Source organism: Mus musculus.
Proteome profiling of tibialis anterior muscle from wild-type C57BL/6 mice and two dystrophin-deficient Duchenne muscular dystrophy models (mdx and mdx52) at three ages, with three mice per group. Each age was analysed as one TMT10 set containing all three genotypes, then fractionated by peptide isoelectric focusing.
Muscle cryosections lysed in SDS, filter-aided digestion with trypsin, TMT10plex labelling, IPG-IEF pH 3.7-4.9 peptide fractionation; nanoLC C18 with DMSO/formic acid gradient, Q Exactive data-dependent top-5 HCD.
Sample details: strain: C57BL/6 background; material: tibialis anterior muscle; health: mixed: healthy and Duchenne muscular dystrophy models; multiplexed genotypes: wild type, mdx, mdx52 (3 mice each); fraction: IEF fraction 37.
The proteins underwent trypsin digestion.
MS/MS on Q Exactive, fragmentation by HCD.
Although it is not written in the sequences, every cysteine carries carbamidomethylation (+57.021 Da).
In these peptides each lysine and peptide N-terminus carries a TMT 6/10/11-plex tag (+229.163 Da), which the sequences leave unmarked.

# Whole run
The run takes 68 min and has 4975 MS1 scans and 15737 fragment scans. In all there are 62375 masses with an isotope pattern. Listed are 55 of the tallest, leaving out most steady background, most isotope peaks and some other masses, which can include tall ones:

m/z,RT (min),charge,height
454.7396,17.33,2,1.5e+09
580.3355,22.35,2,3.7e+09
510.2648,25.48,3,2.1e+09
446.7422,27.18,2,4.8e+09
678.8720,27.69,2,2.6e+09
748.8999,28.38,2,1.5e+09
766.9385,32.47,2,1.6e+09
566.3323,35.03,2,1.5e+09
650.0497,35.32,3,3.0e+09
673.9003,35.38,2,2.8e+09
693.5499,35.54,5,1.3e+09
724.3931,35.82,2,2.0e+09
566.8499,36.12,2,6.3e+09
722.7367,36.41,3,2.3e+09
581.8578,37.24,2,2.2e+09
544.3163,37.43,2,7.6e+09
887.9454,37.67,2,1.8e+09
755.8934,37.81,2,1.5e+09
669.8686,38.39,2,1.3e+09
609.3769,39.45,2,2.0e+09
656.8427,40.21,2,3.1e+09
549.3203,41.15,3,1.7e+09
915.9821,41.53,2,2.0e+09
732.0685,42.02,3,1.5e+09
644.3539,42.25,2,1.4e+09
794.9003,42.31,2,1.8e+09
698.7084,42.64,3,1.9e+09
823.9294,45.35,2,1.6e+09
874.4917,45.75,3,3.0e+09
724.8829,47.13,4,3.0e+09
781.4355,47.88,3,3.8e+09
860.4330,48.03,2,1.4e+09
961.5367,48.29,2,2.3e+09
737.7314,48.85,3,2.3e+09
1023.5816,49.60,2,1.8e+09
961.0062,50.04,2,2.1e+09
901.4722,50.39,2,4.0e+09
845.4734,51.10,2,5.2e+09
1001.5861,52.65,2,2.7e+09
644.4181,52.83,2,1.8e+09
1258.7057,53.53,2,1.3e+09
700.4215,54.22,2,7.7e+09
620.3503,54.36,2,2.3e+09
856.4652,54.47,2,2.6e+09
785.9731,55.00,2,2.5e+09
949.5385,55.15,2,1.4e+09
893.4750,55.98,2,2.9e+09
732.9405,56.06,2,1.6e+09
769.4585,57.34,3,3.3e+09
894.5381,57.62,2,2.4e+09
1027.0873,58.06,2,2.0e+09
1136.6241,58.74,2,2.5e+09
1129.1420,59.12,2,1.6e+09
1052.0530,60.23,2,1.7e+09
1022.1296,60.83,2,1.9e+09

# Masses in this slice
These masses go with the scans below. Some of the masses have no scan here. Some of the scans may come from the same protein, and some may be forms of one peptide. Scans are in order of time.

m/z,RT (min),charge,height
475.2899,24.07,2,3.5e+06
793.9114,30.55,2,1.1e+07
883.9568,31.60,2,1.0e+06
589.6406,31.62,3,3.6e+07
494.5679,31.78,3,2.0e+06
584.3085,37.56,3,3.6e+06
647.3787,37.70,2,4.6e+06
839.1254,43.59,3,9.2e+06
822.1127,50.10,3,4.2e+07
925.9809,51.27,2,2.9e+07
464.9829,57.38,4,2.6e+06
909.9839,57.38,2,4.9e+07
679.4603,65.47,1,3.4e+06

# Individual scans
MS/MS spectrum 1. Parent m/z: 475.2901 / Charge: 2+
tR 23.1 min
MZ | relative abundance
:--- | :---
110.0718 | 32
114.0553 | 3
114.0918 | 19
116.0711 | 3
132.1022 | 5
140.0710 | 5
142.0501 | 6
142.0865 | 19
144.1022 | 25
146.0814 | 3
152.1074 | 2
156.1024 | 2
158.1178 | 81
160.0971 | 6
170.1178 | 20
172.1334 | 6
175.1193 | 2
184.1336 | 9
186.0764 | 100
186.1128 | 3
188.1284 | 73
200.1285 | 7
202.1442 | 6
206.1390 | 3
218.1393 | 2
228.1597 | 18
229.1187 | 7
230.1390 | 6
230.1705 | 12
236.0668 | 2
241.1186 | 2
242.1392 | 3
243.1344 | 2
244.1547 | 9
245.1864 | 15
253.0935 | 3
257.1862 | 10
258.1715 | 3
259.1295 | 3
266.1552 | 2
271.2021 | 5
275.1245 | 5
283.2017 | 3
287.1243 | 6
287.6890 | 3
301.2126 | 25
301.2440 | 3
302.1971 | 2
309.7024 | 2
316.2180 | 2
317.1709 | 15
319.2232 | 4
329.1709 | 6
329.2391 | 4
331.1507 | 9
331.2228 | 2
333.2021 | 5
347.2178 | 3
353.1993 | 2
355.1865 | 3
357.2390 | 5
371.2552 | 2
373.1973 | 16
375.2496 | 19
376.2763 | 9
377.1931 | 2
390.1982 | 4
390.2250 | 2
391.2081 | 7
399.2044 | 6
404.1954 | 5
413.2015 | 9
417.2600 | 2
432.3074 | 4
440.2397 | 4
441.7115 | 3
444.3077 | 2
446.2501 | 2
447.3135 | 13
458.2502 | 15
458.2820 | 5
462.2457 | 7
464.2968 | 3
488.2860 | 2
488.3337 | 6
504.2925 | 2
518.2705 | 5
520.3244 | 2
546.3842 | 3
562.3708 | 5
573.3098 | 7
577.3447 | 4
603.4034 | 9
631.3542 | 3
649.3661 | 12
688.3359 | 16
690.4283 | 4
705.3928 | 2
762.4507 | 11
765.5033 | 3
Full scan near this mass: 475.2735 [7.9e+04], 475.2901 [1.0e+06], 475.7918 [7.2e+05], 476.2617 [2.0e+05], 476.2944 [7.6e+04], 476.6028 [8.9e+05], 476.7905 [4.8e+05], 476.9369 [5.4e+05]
Interpretation: unidentified

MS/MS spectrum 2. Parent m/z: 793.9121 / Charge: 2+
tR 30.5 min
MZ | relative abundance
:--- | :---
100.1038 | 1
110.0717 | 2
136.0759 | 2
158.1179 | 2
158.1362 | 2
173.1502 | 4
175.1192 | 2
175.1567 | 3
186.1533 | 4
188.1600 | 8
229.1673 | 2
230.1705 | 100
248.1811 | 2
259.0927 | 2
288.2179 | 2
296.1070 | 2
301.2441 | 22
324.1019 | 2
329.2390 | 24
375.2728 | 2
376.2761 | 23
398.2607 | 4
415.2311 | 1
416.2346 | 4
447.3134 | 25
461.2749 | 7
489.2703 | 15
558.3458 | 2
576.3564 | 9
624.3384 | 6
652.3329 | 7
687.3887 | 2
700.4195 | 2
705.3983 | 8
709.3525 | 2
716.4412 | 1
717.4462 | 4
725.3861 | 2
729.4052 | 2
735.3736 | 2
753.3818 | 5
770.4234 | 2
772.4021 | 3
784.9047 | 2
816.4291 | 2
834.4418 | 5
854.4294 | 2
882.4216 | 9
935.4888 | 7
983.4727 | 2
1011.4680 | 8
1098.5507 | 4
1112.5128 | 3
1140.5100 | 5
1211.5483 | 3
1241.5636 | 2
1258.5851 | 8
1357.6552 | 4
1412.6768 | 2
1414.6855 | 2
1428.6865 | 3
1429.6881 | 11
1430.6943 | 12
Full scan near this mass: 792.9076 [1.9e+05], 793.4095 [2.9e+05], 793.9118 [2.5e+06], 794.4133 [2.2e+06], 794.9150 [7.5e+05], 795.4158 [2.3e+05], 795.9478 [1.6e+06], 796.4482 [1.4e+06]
Interpretation: VCYTEEEAK - 0.99
What each peak is: 136.0759 is imm(Y), 230.1705 is tag ion, 259.0927 is int EE, 296.1070 is int CY-CO, 301.2441 is a1, 324.1019 is int CY, 329.2390 is b1, 376.2761 is y1, 447.3134 is y2, 461.2749 is a2, 489.2703 is b2, 558.3458 is y3-H2O, 576.3564 is y3, 624.3384 is a3, 652.3329 is b3, 687.3887 is y4-H2O, 705.3983 is y4, 725.3861 is a4, 735.3736 is b4-H2O, 753.3818 is b4, 784.9047 is prec-H2O^2, 816.4291 is y5-H2O, 834.4418 is y5, 854.4294 is a5, 882.4216 is b5, 935.4888 is y6, 983.4727 is a6, 1011.4680 is b6, 1098.5507 is y7, 1112.5128 is a7, 1140.5100 is b7, 1211.5483 is b8, 1241.5636 is y8-NH3, 1258.5851 is y8

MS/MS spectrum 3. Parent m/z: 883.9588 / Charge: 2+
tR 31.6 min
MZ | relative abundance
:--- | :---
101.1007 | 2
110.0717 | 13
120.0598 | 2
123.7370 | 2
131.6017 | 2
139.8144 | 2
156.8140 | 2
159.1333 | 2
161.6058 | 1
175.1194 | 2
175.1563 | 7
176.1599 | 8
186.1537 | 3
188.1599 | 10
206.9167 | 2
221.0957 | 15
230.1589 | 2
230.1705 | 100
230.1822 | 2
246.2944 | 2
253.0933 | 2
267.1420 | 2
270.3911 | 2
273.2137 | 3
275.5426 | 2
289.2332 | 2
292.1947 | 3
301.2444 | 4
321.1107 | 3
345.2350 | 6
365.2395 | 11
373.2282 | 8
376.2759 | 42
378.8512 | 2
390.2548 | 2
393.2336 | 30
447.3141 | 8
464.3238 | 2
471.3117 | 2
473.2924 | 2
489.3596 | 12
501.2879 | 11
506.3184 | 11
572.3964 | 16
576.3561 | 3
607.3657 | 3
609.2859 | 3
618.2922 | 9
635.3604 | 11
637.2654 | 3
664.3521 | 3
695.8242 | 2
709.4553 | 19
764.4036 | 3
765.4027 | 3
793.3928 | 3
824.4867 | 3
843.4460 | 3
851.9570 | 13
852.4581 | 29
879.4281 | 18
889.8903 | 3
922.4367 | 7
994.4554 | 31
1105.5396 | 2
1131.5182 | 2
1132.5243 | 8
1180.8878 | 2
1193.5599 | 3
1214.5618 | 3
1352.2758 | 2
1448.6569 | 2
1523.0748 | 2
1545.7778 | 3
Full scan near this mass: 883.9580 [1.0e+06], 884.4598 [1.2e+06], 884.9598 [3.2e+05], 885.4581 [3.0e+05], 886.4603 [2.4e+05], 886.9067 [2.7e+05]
Interpretation: YLEEDDHM[+15.9949]IK - 0.99
What each peak is: 110.0717 is imm(H), 230.1705 is tag ion, 365.2395 is a1, 376.2759 is y1, 393.2336 is b1, 489.3596 is y2, 506.3184 is b2, 572.3964 is y3-CH4SO, 607.3657 is a3, 635.3604 is b3, 709.4553 is y4-CH4SO, 764.4036 is b4, 824.4867 is y5-CH4SO, 851.9570 is prec-CH4SO^2, 879.4281 is b5, 994.4554 is b6, 1131.5182 is b7

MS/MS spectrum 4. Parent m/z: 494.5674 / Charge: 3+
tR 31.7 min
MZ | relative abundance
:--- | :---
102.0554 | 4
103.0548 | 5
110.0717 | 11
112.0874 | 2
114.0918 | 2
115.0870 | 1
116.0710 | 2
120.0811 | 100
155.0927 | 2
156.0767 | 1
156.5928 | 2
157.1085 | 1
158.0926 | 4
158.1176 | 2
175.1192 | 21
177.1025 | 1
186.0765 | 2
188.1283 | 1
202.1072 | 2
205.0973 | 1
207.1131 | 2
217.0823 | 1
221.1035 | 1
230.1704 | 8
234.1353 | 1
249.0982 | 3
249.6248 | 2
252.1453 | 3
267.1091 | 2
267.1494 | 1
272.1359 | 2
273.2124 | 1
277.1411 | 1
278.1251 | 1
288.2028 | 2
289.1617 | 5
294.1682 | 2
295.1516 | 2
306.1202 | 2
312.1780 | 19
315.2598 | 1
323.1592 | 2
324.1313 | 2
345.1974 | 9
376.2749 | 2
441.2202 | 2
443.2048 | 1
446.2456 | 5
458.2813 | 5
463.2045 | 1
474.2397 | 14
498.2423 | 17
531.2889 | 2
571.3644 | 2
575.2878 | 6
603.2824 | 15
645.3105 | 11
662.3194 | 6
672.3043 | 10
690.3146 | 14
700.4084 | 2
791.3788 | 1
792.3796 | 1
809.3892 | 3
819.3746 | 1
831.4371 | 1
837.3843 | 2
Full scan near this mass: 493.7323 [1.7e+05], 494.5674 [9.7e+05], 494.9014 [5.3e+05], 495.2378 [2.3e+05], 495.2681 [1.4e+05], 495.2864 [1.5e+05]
Interpretation: DEESFFGEHR - 0.99
What each peak is: 102.0554 is imm(E), 110.0717 is imm(H), 112.0874 is imm(R-NH3), 120.0811 is imm(F), 156.5928 is y2^2, 157.1085 is y1-H2O, 158.0926 is y1-NH3, 175.1192 is y1, 177.1025 is int FG-CO, 205.0973 is int FG, 217.0823 is int ES, 230.1704 is tag ion, 249.0982 is int EH-H2O, 249.6248 is y4^2, 267.1091 is int EH, 294.1682 is y2-H2O, 295.1516 is y2-NH3, 306.1202 is int GEH-H2O, 312.1780 is y2, 323.1592 is y5^2, 324.1313 is int GEH, 345.1974 is b1, 441.2202 is y3, 446.2456 is a2, 474.2397 is b2, 498.2423 is y4, 575.2878 is a3, 603.2824 is b3, 645.3105 is y5, 662.3194 is a4, 672.3043 is b4-H2O, 690.3146 is b4, 792.3796 is y6, 809.3892 is a5, 819.3746 is b5-H2O, 837.3843 is b5

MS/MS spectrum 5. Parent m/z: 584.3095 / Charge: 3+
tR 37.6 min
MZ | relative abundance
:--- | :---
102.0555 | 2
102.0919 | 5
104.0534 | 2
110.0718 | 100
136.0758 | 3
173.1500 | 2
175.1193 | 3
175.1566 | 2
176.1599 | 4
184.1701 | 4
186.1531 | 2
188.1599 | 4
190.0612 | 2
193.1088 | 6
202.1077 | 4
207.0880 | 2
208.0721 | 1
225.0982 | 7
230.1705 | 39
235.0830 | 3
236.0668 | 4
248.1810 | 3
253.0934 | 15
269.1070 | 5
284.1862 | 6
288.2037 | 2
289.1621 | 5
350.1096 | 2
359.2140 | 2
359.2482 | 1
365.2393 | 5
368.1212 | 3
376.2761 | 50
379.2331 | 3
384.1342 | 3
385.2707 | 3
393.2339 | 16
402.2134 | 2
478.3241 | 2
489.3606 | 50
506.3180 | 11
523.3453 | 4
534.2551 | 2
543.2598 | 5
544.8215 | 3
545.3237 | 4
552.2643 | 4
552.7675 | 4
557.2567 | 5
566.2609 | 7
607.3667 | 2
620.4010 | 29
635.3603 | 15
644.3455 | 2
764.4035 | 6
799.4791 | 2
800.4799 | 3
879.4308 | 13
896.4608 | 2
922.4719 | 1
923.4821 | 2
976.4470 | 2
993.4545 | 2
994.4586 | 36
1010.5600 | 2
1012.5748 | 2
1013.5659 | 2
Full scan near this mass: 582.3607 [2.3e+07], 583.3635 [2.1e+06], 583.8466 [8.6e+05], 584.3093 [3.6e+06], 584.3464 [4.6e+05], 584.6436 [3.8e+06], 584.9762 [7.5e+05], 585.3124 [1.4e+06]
Against scan 3, this peptide measures about 16.00 Da lighter. The peaks in common include scan 3's b1, b2, b3, b4, b5, b6, y1 and y2.
Interpretation: YLEEDDHMIK - 0.99
What each peak is: 102.0555 is imm(E), 104.0534 is imm(M), 110.0718 is imm(H), 136.0758 is imm(Y), 225.0982 is int DH-CO, 230.1705 is tag ion, 253.0934 is int DH, 269.1070 is int HM, 359.2482 is y1-NH3, 365.2393 is a1, 368.1212 is int DDH, 376.2761 is y1, 379.2331 is y4^2, 384.1342 is int DHM, 393.2339 is b1, 478.3241 is a2, 489.3606 is y2, 506.3180 is b2, 557.2567 is b7-H2O^2, 566.2609 is b7^2, 607.3667 is a3, 620.4010 is y3, 635.3603 is b3, 764.4035 is b4, 879.4308 is b5, 976.4470 is b6-H2O, 994.4586 is b6

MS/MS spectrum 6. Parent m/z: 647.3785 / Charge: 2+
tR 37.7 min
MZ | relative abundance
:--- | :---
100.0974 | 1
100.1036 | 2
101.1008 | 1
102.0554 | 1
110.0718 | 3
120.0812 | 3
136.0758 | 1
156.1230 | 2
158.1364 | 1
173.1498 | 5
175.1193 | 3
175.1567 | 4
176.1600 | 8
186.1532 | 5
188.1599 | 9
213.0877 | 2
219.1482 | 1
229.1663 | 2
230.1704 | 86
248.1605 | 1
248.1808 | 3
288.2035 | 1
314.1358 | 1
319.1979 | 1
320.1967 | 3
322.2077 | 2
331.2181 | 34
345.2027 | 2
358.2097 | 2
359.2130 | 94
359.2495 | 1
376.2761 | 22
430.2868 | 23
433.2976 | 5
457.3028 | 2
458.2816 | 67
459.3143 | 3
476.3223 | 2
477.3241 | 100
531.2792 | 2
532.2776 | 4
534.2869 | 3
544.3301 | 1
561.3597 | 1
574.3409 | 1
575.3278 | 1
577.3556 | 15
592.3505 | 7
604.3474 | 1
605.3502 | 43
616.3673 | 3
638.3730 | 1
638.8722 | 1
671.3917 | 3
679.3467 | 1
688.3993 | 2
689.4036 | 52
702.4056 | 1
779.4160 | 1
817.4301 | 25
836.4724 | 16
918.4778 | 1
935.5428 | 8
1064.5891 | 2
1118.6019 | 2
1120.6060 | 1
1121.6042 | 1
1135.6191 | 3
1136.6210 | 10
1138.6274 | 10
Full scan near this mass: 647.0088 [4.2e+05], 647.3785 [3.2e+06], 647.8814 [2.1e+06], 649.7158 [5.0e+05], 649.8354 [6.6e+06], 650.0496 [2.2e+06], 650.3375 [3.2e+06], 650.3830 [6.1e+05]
Interpretation: EVFPDTK - 0.99
What each peak is: 102.0554 is imm(E), 120.0812 is imm(F), 213.0877 is int PD, 230.1704 is tag ion, 314.1358 is int PDT, 331.2181 is a1, 345.2027 is y4^2, 359.2130 is b1, 359.2495 is y1-NH3, 376.2761 is y1, 430.2868 is a2, 458.2816 is b2, 459.3143 is y2-H2O, 477.3241 is y2, 574.3409 is y3-H2O, 575.3278 is y3-NH3, 577.3556 is a3, 592.3505 is y3, 605.3502 is b3, 638.3730 is prec-H2O^2, 638.8722 is prec-H2O^2 M+1, 671.3917 is y4-H2O, 689.4036 is y4, 702.4056 is b4, 817.4301 is b5, 836.4724 is y5, 918.4778 is b6, 935.5428 is y6

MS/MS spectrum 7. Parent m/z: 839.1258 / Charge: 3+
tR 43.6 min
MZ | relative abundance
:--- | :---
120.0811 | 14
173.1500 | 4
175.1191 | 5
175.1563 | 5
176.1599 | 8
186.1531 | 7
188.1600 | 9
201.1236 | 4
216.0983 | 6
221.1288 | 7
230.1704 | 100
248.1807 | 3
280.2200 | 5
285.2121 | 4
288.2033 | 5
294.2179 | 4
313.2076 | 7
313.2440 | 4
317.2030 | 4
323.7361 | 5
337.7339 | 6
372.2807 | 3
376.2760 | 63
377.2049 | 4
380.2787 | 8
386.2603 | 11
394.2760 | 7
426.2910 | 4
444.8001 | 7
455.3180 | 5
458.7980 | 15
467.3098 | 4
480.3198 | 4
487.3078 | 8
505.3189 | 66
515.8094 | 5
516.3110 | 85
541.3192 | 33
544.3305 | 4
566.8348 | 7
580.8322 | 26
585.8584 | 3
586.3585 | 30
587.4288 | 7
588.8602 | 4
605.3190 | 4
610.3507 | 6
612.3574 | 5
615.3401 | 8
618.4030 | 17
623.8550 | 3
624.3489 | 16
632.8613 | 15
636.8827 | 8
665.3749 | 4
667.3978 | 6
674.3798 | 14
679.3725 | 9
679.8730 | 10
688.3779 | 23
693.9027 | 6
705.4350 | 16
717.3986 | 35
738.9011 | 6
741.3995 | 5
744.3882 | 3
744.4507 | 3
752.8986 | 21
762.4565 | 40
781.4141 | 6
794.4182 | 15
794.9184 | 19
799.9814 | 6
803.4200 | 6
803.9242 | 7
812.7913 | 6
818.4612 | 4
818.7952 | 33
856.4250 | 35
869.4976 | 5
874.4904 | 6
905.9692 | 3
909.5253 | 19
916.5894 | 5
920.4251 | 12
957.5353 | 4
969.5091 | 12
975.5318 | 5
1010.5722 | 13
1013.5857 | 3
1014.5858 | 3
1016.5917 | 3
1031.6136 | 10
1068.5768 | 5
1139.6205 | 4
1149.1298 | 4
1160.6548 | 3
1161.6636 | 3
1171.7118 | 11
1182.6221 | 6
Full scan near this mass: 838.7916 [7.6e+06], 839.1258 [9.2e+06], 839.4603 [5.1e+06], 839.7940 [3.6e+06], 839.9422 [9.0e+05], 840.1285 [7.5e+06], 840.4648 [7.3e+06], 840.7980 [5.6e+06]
Interpretation: KSLEDESQETFGSLEK at M+1 - 0.99
What each peak is: 120.0811 is imm(F), 201.1236 is int SL, 216.0983 is int SQ, 230.1704 is tag ion, 294.2179 is b1^2, 337.7339 is b2^2, 376.2760 is y1, 394.2760 is b3^2, 458.7980 is b4^2, 487.3078 is y2-H2O, 505.3189 is y2, 516.3110 is b5^2, 580.8322 is b6^2, 587.4288 is b1, 615.3401 is b7-H2O^2, 618.4030 is y3, 624.3489 is b7^2, 679.3725 is b8-H2O^2, 679.8730 is b8-H2O^2 M+1, 688.3779 is b8^2, 705.4350 is y4, 744.3882 is b9-NH3^2, 744.4507 is y5-H2O, 752.8986 is b9^2, 762.4565 is y5, 794.4182 is b10-H2O^2, 794.9184 is b10-H2O^2 M+1, 803.4200 is b10^2, 803.9242 is b10^2 M+1, 909.5253 is y6, 916.5894 is b4, 1010.5722 is y7, 1014.5858 is b5-NH3, 1031.6136 is b5, 1139.6205 is y8, 1160.6548 is b6, 1161.6636 is b6 M+1

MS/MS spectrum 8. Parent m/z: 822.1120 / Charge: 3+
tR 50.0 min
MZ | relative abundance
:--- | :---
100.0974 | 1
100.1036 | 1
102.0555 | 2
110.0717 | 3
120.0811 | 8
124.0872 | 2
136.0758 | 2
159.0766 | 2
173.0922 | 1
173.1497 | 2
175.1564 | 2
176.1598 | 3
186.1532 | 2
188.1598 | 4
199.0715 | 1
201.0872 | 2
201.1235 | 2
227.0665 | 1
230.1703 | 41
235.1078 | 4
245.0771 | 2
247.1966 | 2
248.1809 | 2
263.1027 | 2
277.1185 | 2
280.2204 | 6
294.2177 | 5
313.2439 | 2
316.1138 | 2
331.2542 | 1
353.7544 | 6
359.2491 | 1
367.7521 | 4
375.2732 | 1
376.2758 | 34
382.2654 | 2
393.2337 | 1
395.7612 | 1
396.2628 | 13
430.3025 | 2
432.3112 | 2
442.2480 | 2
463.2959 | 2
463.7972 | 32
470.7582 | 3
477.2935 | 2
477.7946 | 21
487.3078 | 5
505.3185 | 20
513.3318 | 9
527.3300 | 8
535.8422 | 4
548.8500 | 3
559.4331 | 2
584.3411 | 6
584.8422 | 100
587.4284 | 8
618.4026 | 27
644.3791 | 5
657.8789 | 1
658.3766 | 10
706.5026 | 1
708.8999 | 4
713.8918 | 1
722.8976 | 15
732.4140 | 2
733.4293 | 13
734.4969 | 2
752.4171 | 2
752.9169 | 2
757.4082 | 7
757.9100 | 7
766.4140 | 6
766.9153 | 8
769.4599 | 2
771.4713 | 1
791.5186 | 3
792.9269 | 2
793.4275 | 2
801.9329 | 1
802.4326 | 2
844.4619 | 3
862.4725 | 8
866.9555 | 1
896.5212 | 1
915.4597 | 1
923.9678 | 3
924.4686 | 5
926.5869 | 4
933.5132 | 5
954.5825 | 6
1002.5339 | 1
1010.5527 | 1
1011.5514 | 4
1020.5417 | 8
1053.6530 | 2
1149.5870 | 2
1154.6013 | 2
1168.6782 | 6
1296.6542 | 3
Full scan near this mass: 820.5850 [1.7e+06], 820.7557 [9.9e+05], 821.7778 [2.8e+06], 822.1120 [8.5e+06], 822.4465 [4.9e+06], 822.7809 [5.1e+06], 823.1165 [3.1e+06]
Interpretation: KFGYVDFESAEDLEK - 0.99
What each peak is: 102.0555 is imm(E), 120.0811 is imm(F), 136.0758 is imm(Y), 159.0766 is int SA, 173.0922 is int AE-CO, 201.0872 is int AE, 227.0665 is int ED-H2O, 230.1703 is tag ion, 235.1078 is int DF-CO, 245.0771 is int ED, 263.1027 is int DF, 277.1185 is int FE, 294.2177 is b1^2, 316.1138 is int AED, 359.2491 is y1-NH3, 367.7521 is b2^2, 376.2758 is y1, 396.2628 is b3^2, 477.7946 is b4^2, 487.3078 is y2-H2O, 505.3185 is y2, 527.3300 is b5^2, 559.4331 is a1, 584.8422 is b6^2, 587.4284 is b1, 618.4026 is y3, 658.3766 is b7^2, 706.5026 is a2, 713.8918 is b8-H2O^2, 722.8976 is b8^2, 733.4293 is y4, 734.4969 is b2, 757.4082 is b9-H2O^2, 757.9100 is b9-H2O^2 M+1, 766.4140 is b9^2, 766.9153 is b9^2 M+1, 791.5186 is b3, 792.9269 is b10-H2O^2, 793.4275 is b10-H2O^2 M+1, 801.9329 is b10^2, 802.4326 is b10^2 M+1, 844.4619 is y5-H2O, 862.4725 is y5, 915.4597 is b12-NH3^2, 923.9678 is b12^2, 924.4686 is b12^2 M+1, 926.5869 is a4, 933.5132 is y6, 954.5825 is b4, 1002.5339 is y7-H2O, 1020.5417 is y7, 1053.6530 is b5, 1149.5870 is y8, 1168.6782 is b6, 1296.6542 is y9

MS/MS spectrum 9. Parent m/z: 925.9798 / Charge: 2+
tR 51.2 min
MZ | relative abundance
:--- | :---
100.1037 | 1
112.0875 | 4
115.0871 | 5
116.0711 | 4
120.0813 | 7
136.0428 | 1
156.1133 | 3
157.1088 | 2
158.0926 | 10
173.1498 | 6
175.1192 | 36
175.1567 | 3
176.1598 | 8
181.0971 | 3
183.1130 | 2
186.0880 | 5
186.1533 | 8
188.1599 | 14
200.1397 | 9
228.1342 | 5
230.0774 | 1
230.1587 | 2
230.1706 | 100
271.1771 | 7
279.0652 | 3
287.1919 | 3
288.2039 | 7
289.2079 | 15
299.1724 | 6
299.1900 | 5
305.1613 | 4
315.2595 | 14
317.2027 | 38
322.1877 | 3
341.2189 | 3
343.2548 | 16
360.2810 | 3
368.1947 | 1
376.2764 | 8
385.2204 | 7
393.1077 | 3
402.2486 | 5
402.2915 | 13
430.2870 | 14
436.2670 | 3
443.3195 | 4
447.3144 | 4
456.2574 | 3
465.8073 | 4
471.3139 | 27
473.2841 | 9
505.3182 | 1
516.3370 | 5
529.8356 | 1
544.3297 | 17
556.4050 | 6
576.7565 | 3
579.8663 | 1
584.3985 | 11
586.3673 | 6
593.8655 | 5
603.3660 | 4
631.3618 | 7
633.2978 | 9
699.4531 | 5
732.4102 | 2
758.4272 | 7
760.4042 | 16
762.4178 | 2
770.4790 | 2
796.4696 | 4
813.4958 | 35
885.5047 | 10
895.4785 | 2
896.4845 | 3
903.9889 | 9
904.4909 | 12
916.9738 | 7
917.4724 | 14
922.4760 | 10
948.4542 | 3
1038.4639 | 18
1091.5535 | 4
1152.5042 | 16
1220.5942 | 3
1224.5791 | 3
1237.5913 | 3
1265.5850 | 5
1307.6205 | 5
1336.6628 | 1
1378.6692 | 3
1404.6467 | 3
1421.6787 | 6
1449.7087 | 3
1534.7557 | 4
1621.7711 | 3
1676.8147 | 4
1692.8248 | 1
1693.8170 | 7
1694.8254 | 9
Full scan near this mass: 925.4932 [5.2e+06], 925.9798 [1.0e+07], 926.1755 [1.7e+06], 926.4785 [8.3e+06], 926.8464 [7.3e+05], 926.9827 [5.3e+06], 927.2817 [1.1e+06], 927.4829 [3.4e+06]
Interpretation: SLNSEM[+31.9898]DNILANLR - 0.90
What each peak is: 112.0875 is imm(R-NH3), 157.1088 is y1-H2O, 158.0926 is y1-NH3, 175.1192 is y1, 186.0880 is int AN, 200.1397 is int LN-CO, 228.1342 is int LN, 230.0774 is int DN, 230.1706 is tag ion, 271.1771 is y2-NH3, 279.0652 is int M[+31.9898]D, 288.2039 is y2, 289.2079 is a1, 299.1724 is int LAN, 317.2027 is b1, 341.2189 is int NIL, 385.2204 is y3-NH3, 393.1077 is int M[+31.9898]DN, 402.2486 is y3, 402.2915 is a2, 430.2870 is b2, 456.2574 is y4-NH3, 473.2841 is y4, 516.3370 is a3, 544.3297 is b3, 586.3673 is y5, 603.3660 is a4, 631.3618 is b4, 699.4531 is y6, 732.4102 is a5, 760.4042 is b5, 796.4696 is y7-NH3, 813.4958 is y7, 916.9738 is prec-H2O^2, 917.4724 is prec-NH3^2, 1038.4639 is b7, 1091.5535 is y9, 1152.5042 is b8, 1220.5942 is y10, 1237.5913 is a9, 1265.5850 is b9, 1307.6205 is y11, 1378.6692 is b10, 1404.6467 is y12-NH3, 1421.6787 is y12, 1449.7087 is b11, 1534.7557 is y13

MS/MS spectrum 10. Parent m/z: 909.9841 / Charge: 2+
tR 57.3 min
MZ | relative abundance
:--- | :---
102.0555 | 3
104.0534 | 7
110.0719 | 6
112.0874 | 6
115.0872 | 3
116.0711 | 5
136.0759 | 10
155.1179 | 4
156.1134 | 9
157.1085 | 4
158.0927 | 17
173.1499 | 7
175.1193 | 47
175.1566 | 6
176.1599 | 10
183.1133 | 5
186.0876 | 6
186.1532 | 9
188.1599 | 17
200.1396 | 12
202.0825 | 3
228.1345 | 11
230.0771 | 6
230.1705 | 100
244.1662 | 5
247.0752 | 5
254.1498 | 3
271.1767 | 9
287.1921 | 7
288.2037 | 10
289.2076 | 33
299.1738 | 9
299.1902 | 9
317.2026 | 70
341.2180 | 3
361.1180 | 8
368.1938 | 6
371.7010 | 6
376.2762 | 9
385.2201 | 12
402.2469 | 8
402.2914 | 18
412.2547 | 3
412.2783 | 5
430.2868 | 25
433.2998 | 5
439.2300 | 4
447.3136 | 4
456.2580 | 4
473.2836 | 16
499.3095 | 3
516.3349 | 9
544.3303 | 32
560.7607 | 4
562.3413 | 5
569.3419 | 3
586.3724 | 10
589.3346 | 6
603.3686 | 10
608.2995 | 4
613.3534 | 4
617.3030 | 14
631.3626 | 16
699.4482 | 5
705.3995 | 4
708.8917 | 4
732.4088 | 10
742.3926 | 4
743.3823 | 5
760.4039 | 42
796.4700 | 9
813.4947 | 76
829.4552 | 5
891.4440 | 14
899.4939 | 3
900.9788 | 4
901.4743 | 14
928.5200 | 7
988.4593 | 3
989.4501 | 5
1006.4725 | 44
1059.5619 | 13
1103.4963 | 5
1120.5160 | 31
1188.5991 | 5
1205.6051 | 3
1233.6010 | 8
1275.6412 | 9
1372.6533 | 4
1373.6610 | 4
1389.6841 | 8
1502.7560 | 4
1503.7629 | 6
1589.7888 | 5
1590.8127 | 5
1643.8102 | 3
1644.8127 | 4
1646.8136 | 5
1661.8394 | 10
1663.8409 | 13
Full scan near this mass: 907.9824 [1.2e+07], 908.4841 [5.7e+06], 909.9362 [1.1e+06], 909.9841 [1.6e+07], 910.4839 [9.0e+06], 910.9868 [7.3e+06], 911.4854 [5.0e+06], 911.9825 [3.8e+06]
Against scan 9, the neutral mass is about 31.99 Da lighter. Recurring here: scan 9's b5, y1, y2, y3, y4, y5, y6 and y7. Moved by the same mass: that scan's b7 to 1006.4725, b8 to 1120.5160, b9 to 1233.6010, y9 to 1059.5619, y10 to 1188.5991.
Interpretation: SLNSEMDNILANLR - 0.99
What each peak is: 102.0555 is imm(E), 104.0534 is imm(M), 112.0874 is imm(R-NH3), 157.1085 is y1-H2O, 158.0927 is y1-NH3, 175.1193 is y1, 186.0876 is int AN, 200.1396 is int LN-CO, 202.0825 is int NS, 228.1345 is int LN, 230.0771 is int DN, 230.1705 is tag ion, 247.0752 is int MD, 271.1767 is y2-NH3, 288.2037 is y2, 289.2076 is a1, 299.1738 is int LAN, 317.2026 is b1, 341.2180 is int NIL, 361.1180 is int MDN, 385.2201 is y3-NH3, 402.2469 is y3, 402.2914 is a2, 412.2547 is int NILA, 412.2783 is b2-H2O, 430.2868 is b2, 456.2580 is y4-NH3, 473.2836 is y4, 516.3349 is a3, 544.3303 is b3, 569.3419 is y5-NH3, 586.3724 is y5, 603.3686 is a4, 613.3534 is b4-H2O, 631.3626 is b4, 699.4482 is y6, 732.4088 is a5, 742.3926 is b5-H2O, 743.3823 is b5-NH3, 760.4039 is b5, 796.4700 is y7-NH3, 813.4947 is y7, 891.4440 is b6, 900.9788 is prec-H2O^2, 901.4743 is prec-NH3^2, 928.5200 is y8, 988.4593 is b7-H2O, 989.4501 is b7-NH3, 1006.4725 is b7, 1059.5619 is y9, 1103.4963 is b8-NH3, 1120.5160 is b8, 1188.5991 is y10, 1205.6051 is a9, 1233.6010 is b9, 1275.6412 is y11, 1372.6533 is y12-NH3, 1373.6610 is y12-NH3 M+1, 1389.6841 is y12, 1502.7560 is y13, 1503.7629 is y13 M+1

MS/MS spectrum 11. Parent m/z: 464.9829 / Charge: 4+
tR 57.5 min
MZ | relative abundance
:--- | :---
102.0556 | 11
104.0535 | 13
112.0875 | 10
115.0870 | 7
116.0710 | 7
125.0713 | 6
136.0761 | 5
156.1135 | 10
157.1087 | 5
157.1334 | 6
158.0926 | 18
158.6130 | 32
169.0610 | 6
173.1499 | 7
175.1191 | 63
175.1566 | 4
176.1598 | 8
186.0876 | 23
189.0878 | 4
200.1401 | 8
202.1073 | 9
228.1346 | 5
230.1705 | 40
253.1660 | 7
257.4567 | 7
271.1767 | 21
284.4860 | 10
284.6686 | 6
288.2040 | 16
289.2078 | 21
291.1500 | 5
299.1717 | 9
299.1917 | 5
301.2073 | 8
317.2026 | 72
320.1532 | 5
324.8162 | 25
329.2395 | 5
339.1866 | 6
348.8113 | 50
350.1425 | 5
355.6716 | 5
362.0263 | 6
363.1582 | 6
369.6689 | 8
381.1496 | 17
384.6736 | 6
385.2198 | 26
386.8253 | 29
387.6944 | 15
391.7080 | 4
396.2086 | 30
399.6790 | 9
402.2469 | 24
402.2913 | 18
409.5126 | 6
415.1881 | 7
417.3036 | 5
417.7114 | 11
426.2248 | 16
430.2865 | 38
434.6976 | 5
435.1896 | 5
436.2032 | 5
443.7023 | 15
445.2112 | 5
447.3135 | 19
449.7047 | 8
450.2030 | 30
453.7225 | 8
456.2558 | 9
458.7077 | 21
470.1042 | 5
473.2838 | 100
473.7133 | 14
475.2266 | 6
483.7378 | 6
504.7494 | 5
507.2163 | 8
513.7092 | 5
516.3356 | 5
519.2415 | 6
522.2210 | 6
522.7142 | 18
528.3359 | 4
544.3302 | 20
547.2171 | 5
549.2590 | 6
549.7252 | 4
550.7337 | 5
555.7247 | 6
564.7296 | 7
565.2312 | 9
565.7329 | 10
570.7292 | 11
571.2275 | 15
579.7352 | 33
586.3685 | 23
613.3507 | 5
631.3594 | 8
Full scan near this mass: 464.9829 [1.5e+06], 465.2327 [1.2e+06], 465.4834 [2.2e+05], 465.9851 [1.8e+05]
Against scan 10, the neutral mass is about 37.95 Da heavier. Recurring here: that scan's b2, b3, b4, y1, y2, y3, y4 and y5.
Interpretation: SLNSEMDNILANLR plus a calcium ion in place of two protons (+37.947 Da), site not determined - 0.90
What each peak is: 102.0556 is imm(E), 104.0535 is imm(M), 112.0875 is imm(R-NH3), 157.1087 is y1-H2O, 158.0926 is y1-NH3, 175.1191 is y1, 230.1705 is tag ion, 271.1767 is y2-NH3, 288.2040 is y2, 289.2078 is a1, 299.1717 is int LAN, 317.2026 is b1, 385.2198 is y3-NH3, 402.2469 is y3, 402.2913 is a2, 430.2865 is b2, 456.2558 is y4-NH3, 473.2838 is y4, 475.2266 is y8-NH3^2, 483.7378 is y8^2, 516.3356 is a3, 544.3302 is b3, 549.2590 is y9^2, 586.3685 is y5, 613.3507 is b4-H2O, 631.3594 is b4

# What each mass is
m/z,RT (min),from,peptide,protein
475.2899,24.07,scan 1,unlabelled,-
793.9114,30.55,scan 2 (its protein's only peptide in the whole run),VCYTEEEAK,Cyc1 (rests on one peptide)
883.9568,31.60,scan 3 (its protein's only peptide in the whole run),YLEEDDHM[+15.9949]IK,Nes (rests on one peptide)
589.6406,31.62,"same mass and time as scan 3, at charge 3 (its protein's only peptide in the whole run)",YLEEDDHM[+15.9949]IK,Nes (rests on one peptide)
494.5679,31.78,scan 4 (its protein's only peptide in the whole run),DEESFFGEHR,Alkbh7 (rests on one peptide)
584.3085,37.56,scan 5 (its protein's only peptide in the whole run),YLEEDDHMIK,Nes (rests on one peptide)
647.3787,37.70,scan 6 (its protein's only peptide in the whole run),EVFPDTK,Smpdl3b (rests on one peptide)
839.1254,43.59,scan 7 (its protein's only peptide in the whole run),KSLEDESQETFGSLEK at M+1,Nes (rests on one peptide)
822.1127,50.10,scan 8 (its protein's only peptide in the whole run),KFGYVDFESAEDLEK,Ncl (rests on one peptide)
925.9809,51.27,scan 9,SLNSEM[+31.9898]DNILANLR,Hadha
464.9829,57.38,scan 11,"SLNSEMDNILANLR, carrying a calcium ion in place of two protons (+37.947 Da) at an undetermined site",Hadha
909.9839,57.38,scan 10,SLNSEMDNILANLR,Hadha
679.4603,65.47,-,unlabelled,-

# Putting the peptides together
- Scans 3, 5 and 7: 2 peptides of Nestin (Nes, Q6P5H2). These scans cover residues 897-906 and 1009-1024 of its 1864 residues.